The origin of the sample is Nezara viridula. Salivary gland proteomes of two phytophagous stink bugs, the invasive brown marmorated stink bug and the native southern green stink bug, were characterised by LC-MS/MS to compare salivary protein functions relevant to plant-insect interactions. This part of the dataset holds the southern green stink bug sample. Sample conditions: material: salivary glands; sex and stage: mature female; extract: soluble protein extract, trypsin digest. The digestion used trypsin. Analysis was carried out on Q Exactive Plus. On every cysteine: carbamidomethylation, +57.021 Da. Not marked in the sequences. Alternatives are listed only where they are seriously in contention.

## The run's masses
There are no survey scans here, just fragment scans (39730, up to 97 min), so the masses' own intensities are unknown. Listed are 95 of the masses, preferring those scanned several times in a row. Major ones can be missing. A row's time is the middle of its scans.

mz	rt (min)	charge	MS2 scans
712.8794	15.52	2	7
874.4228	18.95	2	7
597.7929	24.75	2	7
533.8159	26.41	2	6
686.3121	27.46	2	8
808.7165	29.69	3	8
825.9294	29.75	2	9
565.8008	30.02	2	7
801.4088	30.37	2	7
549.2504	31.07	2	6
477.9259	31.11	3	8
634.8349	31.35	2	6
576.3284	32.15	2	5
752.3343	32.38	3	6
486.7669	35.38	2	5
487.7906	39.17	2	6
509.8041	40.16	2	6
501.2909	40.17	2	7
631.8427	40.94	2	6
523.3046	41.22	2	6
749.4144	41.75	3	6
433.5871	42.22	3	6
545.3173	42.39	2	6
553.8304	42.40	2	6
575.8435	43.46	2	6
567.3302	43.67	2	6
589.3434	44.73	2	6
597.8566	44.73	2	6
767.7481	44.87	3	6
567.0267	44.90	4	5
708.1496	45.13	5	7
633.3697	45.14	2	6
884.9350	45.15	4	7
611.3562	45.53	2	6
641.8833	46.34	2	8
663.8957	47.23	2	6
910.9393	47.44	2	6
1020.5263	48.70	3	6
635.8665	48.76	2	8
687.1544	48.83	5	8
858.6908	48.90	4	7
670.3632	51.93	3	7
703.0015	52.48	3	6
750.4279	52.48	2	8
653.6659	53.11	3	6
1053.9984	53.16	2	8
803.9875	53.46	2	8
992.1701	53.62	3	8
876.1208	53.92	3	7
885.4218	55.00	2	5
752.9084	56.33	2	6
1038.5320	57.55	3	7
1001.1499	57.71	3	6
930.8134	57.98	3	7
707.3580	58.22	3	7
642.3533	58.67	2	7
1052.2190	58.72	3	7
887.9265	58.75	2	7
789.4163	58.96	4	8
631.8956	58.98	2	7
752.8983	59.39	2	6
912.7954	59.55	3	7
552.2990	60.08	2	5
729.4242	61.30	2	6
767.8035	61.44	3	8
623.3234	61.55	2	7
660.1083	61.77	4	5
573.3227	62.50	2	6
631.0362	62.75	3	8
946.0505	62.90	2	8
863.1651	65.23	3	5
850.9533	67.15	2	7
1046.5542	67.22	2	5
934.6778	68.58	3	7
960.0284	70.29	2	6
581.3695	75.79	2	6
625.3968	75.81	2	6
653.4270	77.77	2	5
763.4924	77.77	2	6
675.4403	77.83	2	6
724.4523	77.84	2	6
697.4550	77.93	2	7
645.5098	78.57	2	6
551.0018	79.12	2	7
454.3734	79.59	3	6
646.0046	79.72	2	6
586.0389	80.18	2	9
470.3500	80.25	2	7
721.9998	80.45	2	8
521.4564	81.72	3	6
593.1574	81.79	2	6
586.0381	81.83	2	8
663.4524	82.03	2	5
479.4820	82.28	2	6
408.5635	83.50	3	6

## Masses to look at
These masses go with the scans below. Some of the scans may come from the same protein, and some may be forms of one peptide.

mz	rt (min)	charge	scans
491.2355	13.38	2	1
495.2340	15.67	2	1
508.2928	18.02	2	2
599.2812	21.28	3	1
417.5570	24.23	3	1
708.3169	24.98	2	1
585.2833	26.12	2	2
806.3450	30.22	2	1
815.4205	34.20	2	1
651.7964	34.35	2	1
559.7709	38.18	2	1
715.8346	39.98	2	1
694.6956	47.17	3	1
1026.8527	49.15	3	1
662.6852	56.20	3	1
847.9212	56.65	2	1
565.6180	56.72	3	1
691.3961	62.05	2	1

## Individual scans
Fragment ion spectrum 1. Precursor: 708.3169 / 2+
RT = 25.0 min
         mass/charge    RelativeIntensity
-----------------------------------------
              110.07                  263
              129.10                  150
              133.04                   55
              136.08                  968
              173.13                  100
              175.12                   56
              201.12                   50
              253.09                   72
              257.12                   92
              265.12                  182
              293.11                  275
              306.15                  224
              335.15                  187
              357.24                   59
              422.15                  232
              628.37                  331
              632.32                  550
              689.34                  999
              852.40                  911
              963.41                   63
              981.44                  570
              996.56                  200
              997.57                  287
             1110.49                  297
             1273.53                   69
Potential peptides:
* AAYEEYGPSICR (prob. 99%)
Annotation:
ion	m/z
y1	175.12
y2	335.15
y5	632.32
y6	689.34
y7	852.40
y8	981.44
y9	1110.49
b3	306.15
SI-CO internal	173.13
SI internal	201.12
YE-CO internal	265.12
YE internal	293.11
YEE internal	422.15
imm C(cam)	133.04
imm Y	136.08

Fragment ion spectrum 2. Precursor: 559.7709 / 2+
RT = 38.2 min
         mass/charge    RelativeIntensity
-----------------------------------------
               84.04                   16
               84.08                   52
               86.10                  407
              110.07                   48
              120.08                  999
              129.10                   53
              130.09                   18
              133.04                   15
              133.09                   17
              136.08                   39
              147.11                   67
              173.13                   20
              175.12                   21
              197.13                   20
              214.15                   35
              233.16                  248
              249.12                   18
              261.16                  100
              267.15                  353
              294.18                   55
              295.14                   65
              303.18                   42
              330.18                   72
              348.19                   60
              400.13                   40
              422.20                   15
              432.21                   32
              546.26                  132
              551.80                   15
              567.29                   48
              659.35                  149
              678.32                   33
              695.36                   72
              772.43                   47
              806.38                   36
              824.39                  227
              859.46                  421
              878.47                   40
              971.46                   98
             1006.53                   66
Potential peptides:
* FFEQCIFK (prob. 99%)
Annotation:
ion	m/z
y1	147.11
y2	294.18
y4	567.29
y5	695.36
y6	824.39
y7	971.46
b2	295.14
y1-H2O	129.10
y1-NH3	130.09
y5-NH3	678.32
y6-H2O	806.38
a2	267.15
IF-CO internal	233.16
IF internal	261.16
imm E-H2O	84.04
imm K-NH3	84.08
imm L/I	86.10
imm F	120.08
imm C(cam)	133.04

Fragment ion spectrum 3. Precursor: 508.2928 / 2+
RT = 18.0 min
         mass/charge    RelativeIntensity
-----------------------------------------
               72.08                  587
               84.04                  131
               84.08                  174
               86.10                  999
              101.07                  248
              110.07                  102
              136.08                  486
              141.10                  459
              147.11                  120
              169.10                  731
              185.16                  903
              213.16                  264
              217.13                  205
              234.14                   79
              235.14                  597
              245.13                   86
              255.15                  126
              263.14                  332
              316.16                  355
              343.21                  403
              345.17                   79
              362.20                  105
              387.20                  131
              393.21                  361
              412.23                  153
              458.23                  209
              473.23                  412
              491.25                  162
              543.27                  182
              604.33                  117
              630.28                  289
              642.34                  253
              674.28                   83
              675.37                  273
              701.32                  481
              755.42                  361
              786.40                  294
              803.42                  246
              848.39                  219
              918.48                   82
Potential peptides:
* LVQALEQSK (prob. 99%)
Annotation:
ion	m/z
y1	147.11
y2	234.14
y3	362.20
y4	491.25
y5	604.33
y6	675.37
y7	803.42
b2	213.16
y3-NH3	345.17
y7-NH3	786.40
y7-H2O++	393.21
a2	185.16
imm V	72.08
imm E-H2O	84.04
imm K-NH3	84.08
imm L/I	86.10
imm Q	101.07

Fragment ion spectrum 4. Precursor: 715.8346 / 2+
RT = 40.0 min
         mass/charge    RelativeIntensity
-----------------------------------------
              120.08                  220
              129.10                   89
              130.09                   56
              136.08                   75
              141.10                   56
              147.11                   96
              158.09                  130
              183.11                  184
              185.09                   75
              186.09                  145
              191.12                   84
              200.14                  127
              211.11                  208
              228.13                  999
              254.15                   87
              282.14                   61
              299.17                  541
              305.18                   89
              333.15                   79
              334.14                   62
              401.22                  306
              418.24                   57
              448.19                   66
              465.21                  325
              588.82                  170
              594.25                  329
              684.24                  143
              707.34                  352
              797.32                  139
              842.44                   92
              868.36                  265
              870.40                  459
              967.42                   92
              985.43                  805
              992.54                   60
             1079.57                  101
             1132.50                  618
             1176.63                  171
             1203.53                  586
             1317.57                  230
Potential peptides:
* INAFDYLECSAK (prob. 99%)
Annotation:
ion	m/z
y1	147.11
y3	305.18
y4	465.21
y5	594.25
y6	707.34
y7	870.40
y8	985.43
y9	1132.50
y10	1203.53
y11	1317.57
b2	228.13
b3	299.17
y1-H2O	129.10
y1-NH3	130.09
y4-NH3	448.19
y8-H2O	967.42
b2-NH3	211.11
b3-NH3	282.14
a2	200.14
NA-CO internal	158.09
NA internal	186.09
NAF internal	333.15
AFD internal	334.14
imm F	120.08
imm Y	136.08
Further peaks fit a co-eluting peptide: CEHDAALAVPSGDAQFLTIK, 3+, precursor 715.02. Ions: b6 684.24, b7 797.32, b8 868.36, y9 992.54, y10 1079.57, y11 1176.63

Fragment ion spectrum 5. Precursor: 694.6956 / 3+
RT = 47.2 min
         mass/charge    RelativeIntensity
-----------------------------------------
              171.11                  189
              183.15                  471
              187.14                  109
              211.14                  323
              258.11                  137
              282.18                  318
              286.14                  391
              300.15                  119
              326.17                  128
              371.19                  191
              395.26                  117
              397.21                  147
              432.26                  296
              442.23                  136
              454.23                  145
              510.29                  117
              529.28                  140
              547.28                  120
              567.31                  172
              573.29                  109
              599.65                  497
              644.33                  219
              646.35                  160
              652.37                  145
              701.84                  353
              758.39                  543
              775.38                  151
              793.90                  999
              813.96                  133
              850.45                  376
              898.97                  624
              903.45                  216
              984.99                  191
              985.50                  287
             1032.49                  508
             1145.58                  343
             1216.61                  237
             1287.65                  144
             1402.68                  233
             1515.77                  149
Potential peptides:
* LGDPLAIDAAIEQEVDKER (prob. 99%)
Annotation:
ion	m/z
y3	432.26
y4	547.28
y5	646.35
y7	903.45
y8	1032.49
y9	1145.58
y9++	573.29
y10	1216.61
y11	1287.65
y11++	644.33
y12	1402.68
y12++	701.84
y13	1515.77
y13++	758.39
y14++	793.90
y15++	850.45
y16++	898.97
y16+++	599.65
y18++	984.99
b2	171.11
b3	286.14
b6	567.31
PL-CO internal	183.15
PL internal	211.14
EQ internal	258.11
PLA internal	282.18
AID internal	300.15
DPL internal	326.17
IEQ internal	371.19
PLAI internal	395.26
DPLA internal	397.21
AIEQ internal	442.23
PLAID internal	510.29
y18++ isotope	985.50

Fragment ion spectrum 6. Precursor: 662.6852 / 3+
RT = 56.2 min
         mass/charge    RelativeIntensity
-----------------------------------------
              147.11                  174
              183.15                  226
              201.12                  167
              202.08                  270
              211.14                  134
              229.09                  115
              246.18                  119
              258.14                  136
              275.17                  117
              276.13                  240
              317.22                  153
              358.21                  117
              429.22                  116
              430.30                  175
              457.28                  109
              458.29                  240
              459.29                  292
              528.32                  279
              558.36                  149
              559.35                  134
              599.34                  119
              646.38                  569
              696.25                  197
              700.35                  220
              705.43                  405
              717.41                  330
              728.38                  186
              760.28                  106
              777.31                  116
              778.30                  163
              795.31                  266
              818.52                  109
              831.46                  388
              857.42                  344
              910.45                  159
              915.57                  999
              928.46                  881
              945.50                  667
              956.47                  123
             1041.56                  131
Potential peptides:
* DLKELEEAINNASELAVK (prob. 99%)
Annotation:
ion	m/z
y1	147.11
y2	246.18
y3	317.22
y4	430.30
y5	559.35
y6	646.38
y7	717.41
y8	831.46
y9	945.50
b5	599.34
b6	728.38
b7	857.42
b7++	429.22
b8	928.46
b9	1041.56
b8-H2O	910.45
a2	201.12
NN internal	229.09
KE internal	258.14

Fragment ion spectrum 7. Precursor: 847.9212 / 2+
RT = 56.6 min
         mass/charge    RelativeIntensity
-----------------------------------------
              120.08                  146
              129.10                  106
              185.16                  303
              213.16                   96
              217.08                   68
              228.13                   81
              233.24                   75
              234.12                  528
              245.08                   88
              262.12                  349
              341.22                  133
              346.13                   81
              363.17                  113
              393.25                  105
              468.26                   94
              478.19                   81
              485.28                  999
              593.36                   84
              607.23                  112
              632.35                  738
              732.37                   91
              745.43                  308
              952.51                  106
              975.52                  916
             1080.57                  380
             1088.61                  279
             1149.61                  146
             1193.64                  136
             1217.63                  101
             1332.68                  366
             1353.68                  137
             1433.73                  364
Potential peptides:
* NFTDEIETLFPNVR (prob. 99%)
Annotation:
ion	m/z
y4	485.28
y5	632.35
y6	745.43
y8	975.52
y9	1088.61
y10	1217.63
y11	1332.68
y12	1433.73
b2	262.12
b3	363.17
b4	478.19
b5	607.23
y4-NH3	468.26
a2	234.12
TD internal	217.08
DE internal	245.08
imm F	120.08

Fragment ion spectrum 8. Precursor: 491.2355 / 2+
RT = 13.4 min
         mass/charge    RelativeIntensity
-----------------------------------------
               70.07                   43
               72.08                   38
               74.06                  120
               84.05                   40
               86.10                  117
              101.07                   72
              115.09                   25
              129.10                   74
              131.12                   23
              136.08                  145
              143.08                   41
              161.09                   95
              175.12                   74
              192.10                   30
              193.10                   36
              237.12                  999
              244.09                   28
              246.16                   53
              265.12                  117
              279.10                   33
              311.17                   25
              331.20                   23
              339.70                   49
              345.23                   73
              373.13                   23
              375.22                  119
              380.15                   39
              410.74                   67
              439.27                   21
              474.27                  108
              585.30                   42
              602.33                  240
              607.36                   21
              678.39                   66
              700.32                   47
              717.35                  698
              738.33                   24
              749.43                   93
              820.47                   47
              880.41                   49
Potential peptides:
* TYDQEVAR (prob. 99%)
Annotation:
ion	m/z
y1	175.12
y2	246.16
y3	345.23
y4	474.27
y5	602.33
y6	717.35
y7	880.41
b2	265.12
b3	380.15
y5-NH3	585.30
y6-NH3	700.32
a1	74.06
a2	237.12
DQ internal	244.09
YD internal	279.10
DQE internal	373.13
imm V	72.08
imm E-H2O	84.05
imm Q	101.07
imm Y	136.08

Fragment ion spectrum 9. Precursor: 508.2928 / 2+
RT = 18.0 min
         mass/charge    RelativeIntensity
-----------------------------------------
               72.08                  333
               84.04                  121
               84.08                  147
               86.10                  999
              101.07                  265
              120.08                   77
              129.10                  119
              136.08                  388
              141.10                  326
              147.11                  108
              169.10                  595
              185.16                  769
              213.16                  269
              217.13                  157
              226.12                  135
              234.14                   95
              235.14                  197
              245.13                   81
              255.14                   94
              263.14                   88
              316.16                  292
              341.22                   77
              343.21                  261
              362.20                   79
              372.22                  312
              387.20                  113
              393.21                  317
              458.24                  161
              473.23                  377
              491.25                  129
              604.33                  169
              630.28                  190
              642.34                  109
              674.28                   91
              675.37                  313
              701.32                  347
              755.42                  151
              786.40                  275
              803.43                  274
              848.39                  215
The same precursor as scan 3 and at about the same time. The peaks in common include that scan's b2, y1, y2, y3, y4, y5, y6 and y7.
Potential peptides:
* LVQALEQSK (prob. 99%)
Annotation:
ion	m/z
y1	147.11
y2	234.14
y3	362.20
y4	491.25
y5	604.33
y6	675.37
y7	803.43
b2	213.16
b3	341.22
y1-H2O	129.10
y7-NH3	786.40
y7-H2O++	393.21
a2	185.16
imm V	72.08
imm E-H2O	84.04
imm K-NH3	84.08
imm L/I	86.10
imm Q	101.07

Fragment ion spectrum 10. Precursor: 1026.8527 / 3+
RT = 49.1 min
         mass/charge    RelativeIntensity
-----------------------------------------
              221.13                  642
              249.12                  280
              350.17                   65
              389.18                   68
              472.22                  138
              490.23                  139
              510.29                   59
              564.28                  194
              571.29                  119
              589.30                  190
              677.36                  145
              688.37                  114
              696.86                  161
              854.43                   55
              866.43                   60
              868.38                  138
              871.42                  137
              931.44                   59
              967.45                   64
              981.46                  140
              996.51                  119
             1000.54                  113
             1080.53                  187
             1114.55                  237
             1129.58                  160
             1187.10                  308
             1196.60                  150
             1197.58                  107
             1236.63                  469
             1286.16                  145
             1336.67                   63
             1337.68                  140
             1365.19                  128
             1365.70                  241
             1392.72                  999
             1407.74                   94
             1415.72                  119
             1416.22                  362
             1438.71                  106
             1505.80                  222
Potential peptides:
* TFTGTVVDSGDGVTHVIPVAEGYVIGSCIK (prob. 90%)
Annotation:
ion	m/z
y5	564.28
y6	677.36
y9	996.51
y11	1196.60
y13	1392.72
y13++	696.86
y14	1505.80
y22++	1129.58
y23++	1187.10
y24++	1236.63
y25++	1286.16
y26++	1336.67
y27++	1365.19
y28++	1415.72
b2	249.12
b3	350.17
b4-H2O	389.18
b5-H2O	490.23
b6-H2O	589.30
b7-H2O	688.37
a2	221.13
y27++ isotope	1365.70
y28++ isotope	1416.22

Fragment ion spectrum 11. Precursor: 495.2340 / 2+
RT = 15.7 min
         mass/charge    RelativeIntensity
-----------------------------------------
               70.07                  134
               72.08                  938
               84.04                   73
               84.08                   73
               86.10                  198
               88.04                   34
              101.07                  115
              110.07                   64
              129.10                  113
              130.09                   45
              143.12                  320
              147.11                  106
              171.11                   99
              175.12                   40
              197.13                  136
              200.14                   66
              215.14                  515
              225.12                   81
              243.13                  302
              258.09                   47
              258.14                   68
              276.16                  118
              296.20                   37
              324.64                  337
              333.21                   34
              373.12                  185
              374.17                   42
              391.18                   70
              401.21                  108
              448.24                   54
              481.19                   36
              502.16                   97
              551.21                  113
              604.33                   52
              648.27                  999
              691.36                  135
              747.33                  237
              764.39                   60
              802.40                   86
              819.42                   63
Potential peptides:
* EIVPCDEK (prob. 99%)
Annotation:
ion	m/z
y1	147.11
y2	276.16
y3	391.18
y4	551.21
y5	648.27
y5++	324.64
y6	747.33
y6++	374.17
b2	243.13
y1-H2O	129.10
y1-NH3	130.09
y2-H2O	258.14
b2-H2O	225.12
a2	215.14
VP internal	197.13
PC internal	258.09
PCD internal	373.12
PCDE internal	502.16
imm P	70.07
imm V	72.08
imm E-H2O	84.04
imm K-NH3	84.08
imm L/I	86.10
imm D	88.04

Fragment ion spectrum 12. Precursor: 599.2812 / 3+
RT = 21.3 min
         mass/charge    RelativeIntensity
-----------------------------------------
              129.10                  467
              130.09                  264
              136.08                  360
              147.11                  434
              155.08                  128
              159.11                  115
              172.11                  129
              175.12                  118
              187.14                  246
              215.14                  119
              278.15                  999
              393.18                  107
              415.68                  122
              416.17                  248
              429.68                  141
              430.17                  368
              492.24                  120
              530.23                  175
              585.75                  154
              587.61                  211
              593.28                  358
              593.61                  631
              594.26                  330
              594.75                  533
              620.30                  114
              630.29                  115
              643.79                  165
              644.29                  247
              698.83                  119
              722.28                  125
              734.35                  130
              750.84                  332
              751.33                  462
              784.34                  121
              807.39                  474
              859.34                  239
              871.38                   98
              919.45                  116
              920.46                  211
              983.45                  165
Potential peptides:
* QAEAHSDHLSEVVDMK (prob. 99%)
Annotation:
ion	m/z
y1	147.11
y2	278.15
y3	393.18
y4	492.24
y7	807.39
y11++	630.29
y12++	698.83
y13++	734.35
y1-H2O	129.10
y1-NH3	130.09
b7-NH3	722.28
b8-NH3	859.34
b8-H2O++	429.68
b8-NH3++	430.17
b11-H2O++	594.26
b11-NH3++	594.75
b12-H2O++	643.79
b12-NH3++	644.29
b14-H2O++	750.84
b14-NH3++	751.33
a2	172.11
precursor-H2O+++	593.28
precursor-NH3+++	593.61

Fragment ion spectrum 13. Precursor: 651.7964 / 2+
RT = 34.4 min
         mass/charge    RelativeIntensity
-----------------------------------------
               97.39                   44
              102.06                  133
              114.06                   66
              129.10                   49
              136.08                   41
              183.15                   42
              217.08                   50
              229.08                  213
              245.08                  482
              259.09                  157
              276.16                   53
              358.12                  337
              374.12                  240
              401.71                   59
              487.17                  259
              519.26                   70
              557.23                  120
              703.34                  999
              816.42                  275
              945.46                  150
Potential peptides:
* YCYICPDIAK (prob. 60%)
* something else (prob. 40%)
Annotation:
ion	m/z
y6	703.34
y7	816.42
b3	487.17
y1-H2O	129.10
imm Y	136.08

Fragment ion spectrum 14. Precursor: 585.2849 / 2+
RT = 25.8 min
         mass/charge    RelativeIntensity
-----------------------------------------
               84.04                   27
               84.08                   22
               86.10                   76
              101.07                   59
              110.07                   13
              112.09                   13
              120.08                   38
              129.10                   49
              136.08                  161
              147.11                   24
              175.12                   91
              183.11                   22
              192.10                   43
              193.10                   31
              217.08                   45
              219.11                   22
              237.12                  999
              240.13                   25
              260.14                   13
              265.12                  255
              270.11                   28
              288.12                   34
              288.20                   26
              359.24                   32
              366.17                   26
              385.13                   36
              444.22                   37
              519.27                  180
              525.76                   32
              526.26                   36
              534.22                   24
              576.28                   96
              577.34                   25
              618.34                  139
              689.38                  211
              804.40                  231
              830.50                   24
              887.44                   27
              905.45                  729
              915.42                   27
Potential peptides:
* TYTDAVCALR (prob. 99%)
Annotation:
ion	m/z
y1	175.12
y2	288.20
y3	359.24
y4	519.27
y5	618.34
y6	689.38
y7	804.40
y8	905.45
b2	265.12
b3	366.17
y8-H2O	887.44
y8-H2O++	444.22
y9-H2O++	525.76
b5-H2O	534.22
a2	237.12
precursor-H2O++	576.28
TD internal	217.08
TDA-H2O internal	270.11
TDA internal	288.12
imm L/I	86.10
imm R-NH3	112.09
imm Y	136.08
y9-H2O++ isotope	526.26

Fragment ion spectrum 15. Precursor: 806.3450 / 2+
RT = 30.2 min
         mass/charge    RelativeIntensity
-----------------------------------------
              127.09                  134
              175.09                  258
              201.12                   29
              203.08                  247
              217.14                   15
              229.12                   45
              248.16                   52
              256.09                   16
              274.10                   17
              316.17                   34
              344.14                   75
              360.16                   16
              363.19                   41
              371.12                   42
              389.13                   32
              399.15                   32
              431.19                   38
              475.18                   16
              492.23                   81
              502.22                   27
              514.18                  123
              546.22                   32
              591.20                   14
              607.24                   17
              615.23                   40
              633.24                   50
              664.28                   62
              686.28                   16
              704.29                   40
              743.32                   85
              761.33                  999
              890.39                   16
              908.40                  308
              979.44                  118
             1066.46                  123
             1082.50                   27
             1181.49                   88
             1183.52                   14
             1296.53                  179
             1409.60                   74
Potential peptides:
* AMLDDSAFPGDEDTK (prob. 99%)
Annotation:
ion	m/z
y2	248.16
y3	363.19
y4	492.23
y6	664.28
y7	761.33
y8	908.40
y9	979.44
y10	1066.46
y11	1181.49
y12	1296.53
y13	1409.60
b2	203.08
b3	316.17
b4	431.19
b5	546.22
b7	704.29
y7-H2O	743.32
y8-H2O	890.39
b7-H2O	686.28
a2	175.09
LD-CO internal	201.12
LD internal	229.12
DSA-H2O internal	256.09
DSA internal	274.10
LDD internal	344.14
MLD internal	360.16
DDSA internal	389.13
PGDE internal	399.15
MLDD internal	475.18
PGDED internal	514.18

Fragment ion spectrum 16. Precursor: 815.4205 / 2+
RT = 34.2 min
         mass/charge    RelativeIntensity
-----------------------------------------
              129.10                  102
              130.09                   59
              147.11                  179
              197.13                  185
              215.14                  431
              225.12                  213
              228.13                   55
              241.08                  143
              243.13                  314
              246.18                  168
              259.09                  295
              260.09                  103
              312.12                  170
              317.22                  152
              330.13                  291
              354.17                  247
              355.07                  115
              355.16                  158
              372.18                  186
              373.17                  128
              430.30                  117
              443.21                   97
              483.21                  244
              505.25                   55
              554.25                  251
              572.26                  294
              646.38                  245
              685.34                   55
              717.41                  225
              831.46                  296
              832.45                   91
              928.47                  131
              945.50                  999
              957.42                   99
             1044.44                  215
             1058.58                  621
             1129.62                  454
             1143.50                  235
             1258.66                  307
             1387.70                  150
Relative to scan 6, this peptide measures about 356.21 Da lighter. Recurring here: that scan's y1, y2, y3, y4, y6, y7, y8 and y9. Moved by the same mass: that scan's b5 to 243.13 (b2 here), b6 to 372.18 (b3 here), b8 to 572.26 (b5 here), b9 to 685.34 (b6 here).
Potential peptides:
* ELEEAINNASELAVK (prob. 99%)
Annotation:
ion	m/z
y1	147.11
y2	246.18
y3	317.22
y4	430.30
y6	646.38
y7	717.41
y8	831.46
y9	945.50
y10	1058.58
y11	1129.62
y12	1258.66
y13	1387.70
b2	243.13
b3	372.18
b5	572.26
b6	685.34
y1-H2O	129.10
y1-NH3	130.09
y9-NH3	928.47
b2-H2O	225.12
b3-H2O	354.17
b4-H2O	483.21
b5-H2O	554.25
a2	215.14
IN internal	228.13
EE-H2O internal	241.08
EE internal	259.09
EEA-H2O internal	312.12
EEA internal	330.13
LEEA internal	443.21

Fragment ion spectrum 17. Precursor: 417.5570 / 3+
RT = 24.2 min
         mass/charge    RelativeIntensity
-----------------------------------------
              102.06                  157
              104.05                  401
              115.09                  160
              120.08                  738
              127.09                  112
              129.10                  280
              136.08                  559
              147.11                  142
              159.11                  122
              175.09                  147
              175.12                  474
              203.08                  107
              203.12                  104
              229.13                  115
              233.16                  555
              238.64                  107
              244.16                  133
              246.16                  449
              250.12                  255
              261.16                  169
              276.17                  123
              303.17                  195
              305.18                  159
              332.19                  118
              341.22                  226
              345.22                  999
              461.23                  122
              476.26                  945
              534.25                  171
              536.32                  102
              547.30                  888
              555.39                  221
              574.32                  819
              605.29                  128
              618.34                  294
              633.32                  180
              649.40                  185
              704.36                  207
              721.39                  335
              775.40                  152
Potential peptides:
* FKEEVAAMVAR (prob. 99%)
Annotation:
ion	m/z
y1	175.12
y2	246.16
y3	345.22
y4	476.26
y4++	238.64
y5	547.30
y6	618.34
b2	276.17
b4	534.25
b5	633.32
b6	704.36
b7	775.40
y2-NH3	229.13
AM-CO internal	175.09
AM internal	203.08
imm E	102.06
imm M	104.05
imm F	120.08

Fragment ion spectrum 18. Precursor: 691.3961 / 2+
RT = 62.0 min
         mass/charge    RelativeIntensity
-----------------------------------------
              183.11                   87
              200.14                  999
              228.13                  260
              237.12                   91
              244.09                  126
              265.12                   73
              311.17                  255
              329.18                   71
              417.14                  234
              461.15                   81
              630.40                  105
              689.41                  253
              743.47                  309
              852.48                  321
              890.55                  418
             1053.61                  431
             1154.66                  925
Potential peptides:
* NITYFIQTLLR (prob. 99%)
Annotation:
ion	m/z
y5	630.40
y6	743.47
y7	890.55
y8	1053.61
y9	1154.66
b2	228.13
b3	329.18
b3-H2O	311.17
a2	200.14
TY-CO internal	237.12
TY internal	265.12

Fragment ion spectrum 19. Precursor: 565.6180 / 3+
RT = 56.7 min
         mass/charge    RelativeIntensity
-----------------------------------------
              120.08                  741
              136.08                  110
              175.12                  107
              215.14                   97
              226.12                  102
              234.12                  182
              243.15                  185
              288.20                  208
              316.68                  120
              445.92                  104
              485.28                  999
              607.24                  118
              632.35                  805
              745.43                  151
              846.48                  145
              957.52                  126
The same neutral mass as scan 7, at another charge and at about the same time. The peaks in common include that scan's b5, y4, y5 and y6.
Potential peptides:
* NFTDEIETLFPNVR (prob. 90%)
Annotation:
ion	m/z
y1	175.12
y4	485.28
y4++	243.15
y5	632.35
y5++	316.68
y6	745.43
y7	846.48
b5	607.24
y8-H2O	957.52
a2	234.12
TL internal	215.14
imm F	120.08

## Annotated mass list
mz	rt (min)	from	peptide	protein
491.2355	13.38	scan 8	TYDQEVAR	MICOS complex subunit MIC60 (A0A9P0H8I2)
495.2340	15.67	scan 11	EIVPCDEK	MICOS complex subunit MIC60 (A0A9P0H8I2)
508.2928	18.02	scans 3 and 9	LVQALEQSK	MICOS complex subunit MIC60 (A0A9P0H8I2)
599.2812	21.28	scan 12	QAEAHSDHLSEVVDMK	MICOS complex subunit MIC60 (A0A9P0H8I2)
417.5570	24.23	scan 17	FKEEVAAMVAR	MICOS complex subunit MIC60 (A0A9P0H8I2)
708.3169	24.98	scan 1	AAYEEYGPSICR	Actin-related protein 3 (A0A9P0DYI4)
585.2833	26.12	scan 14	TYTDAVCALR	MICOS complex subunit MIC60 (A0A9P0H8I2)
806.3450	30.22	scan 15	AMLDDSAFPGDEDTK	MICOS complex subunit MIC60 (A0A9P0H8I2)
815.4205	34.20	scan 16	ELEEAINNASELAVK	MICOS complex subunit MIC60 (A0A9P0H8I2)
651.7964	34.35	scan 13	YCYICPDIAK (uncertain)	Actin-related protein 3 (A0A9P0DYI4), if the peptide is right
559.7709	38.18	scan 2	FFEQCIFK	Actin-related protein 3 (A0A9P0DYI4)
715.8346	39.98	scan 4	INAFDYLECSAK	Ras-like GTP-binding protein Rho1 (A0A9P0MSF0)
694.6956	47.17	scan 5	LGDPLAIDAAIEQEVDKER	MICOS complex subunit MIC60 (A0A9P0H8I2)
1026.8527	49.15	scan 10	TFTGTVVDSGDGVTHVIPVAEGYVIGSCIK	Actin-related protein 3 (A0A9P0DYI4)
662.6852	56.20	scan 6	DLKELEEAINNASELAVK	MICOS complex subunit MIC60 (A0A9P0H8I2)
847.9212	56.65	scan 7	NFTDEIETLFPNVR	MICOS complex subunit MIC60 (A0A9P0H8I2)
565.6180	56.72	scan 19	NFTDEIETLFPNVR	MICOS complex subunit MIC60 (A0A9P0H8I2)
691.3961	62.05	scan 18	NITYFIQTLLR	Actin-related protein 3 (A0A9P0DYI4)

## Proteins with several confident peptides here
- Scans 1, 2, 10 and 18: 4 peptides of Actin-related protein 3 (NEZAVI_LOCUS618, A0A9P0DYI4). These scans cover residues 92-99, 162-191, 199-209 and 398-409 of its 418 residues. Scan 13 may belong here too.
- Scans 3, 5, 6, 7, 8, 9, 11, 12, 14, 15, 16, 17 and 19: 11 peptides of MICOS complex subunit MIC60 (NEZAVI_LOCUS7204, A0A9P0H8I2). These scans cover residues 107-114, 171-198, 253-267, 287-294, 311-324, 366-393, 422-437 and 460-470 of its 489 residues.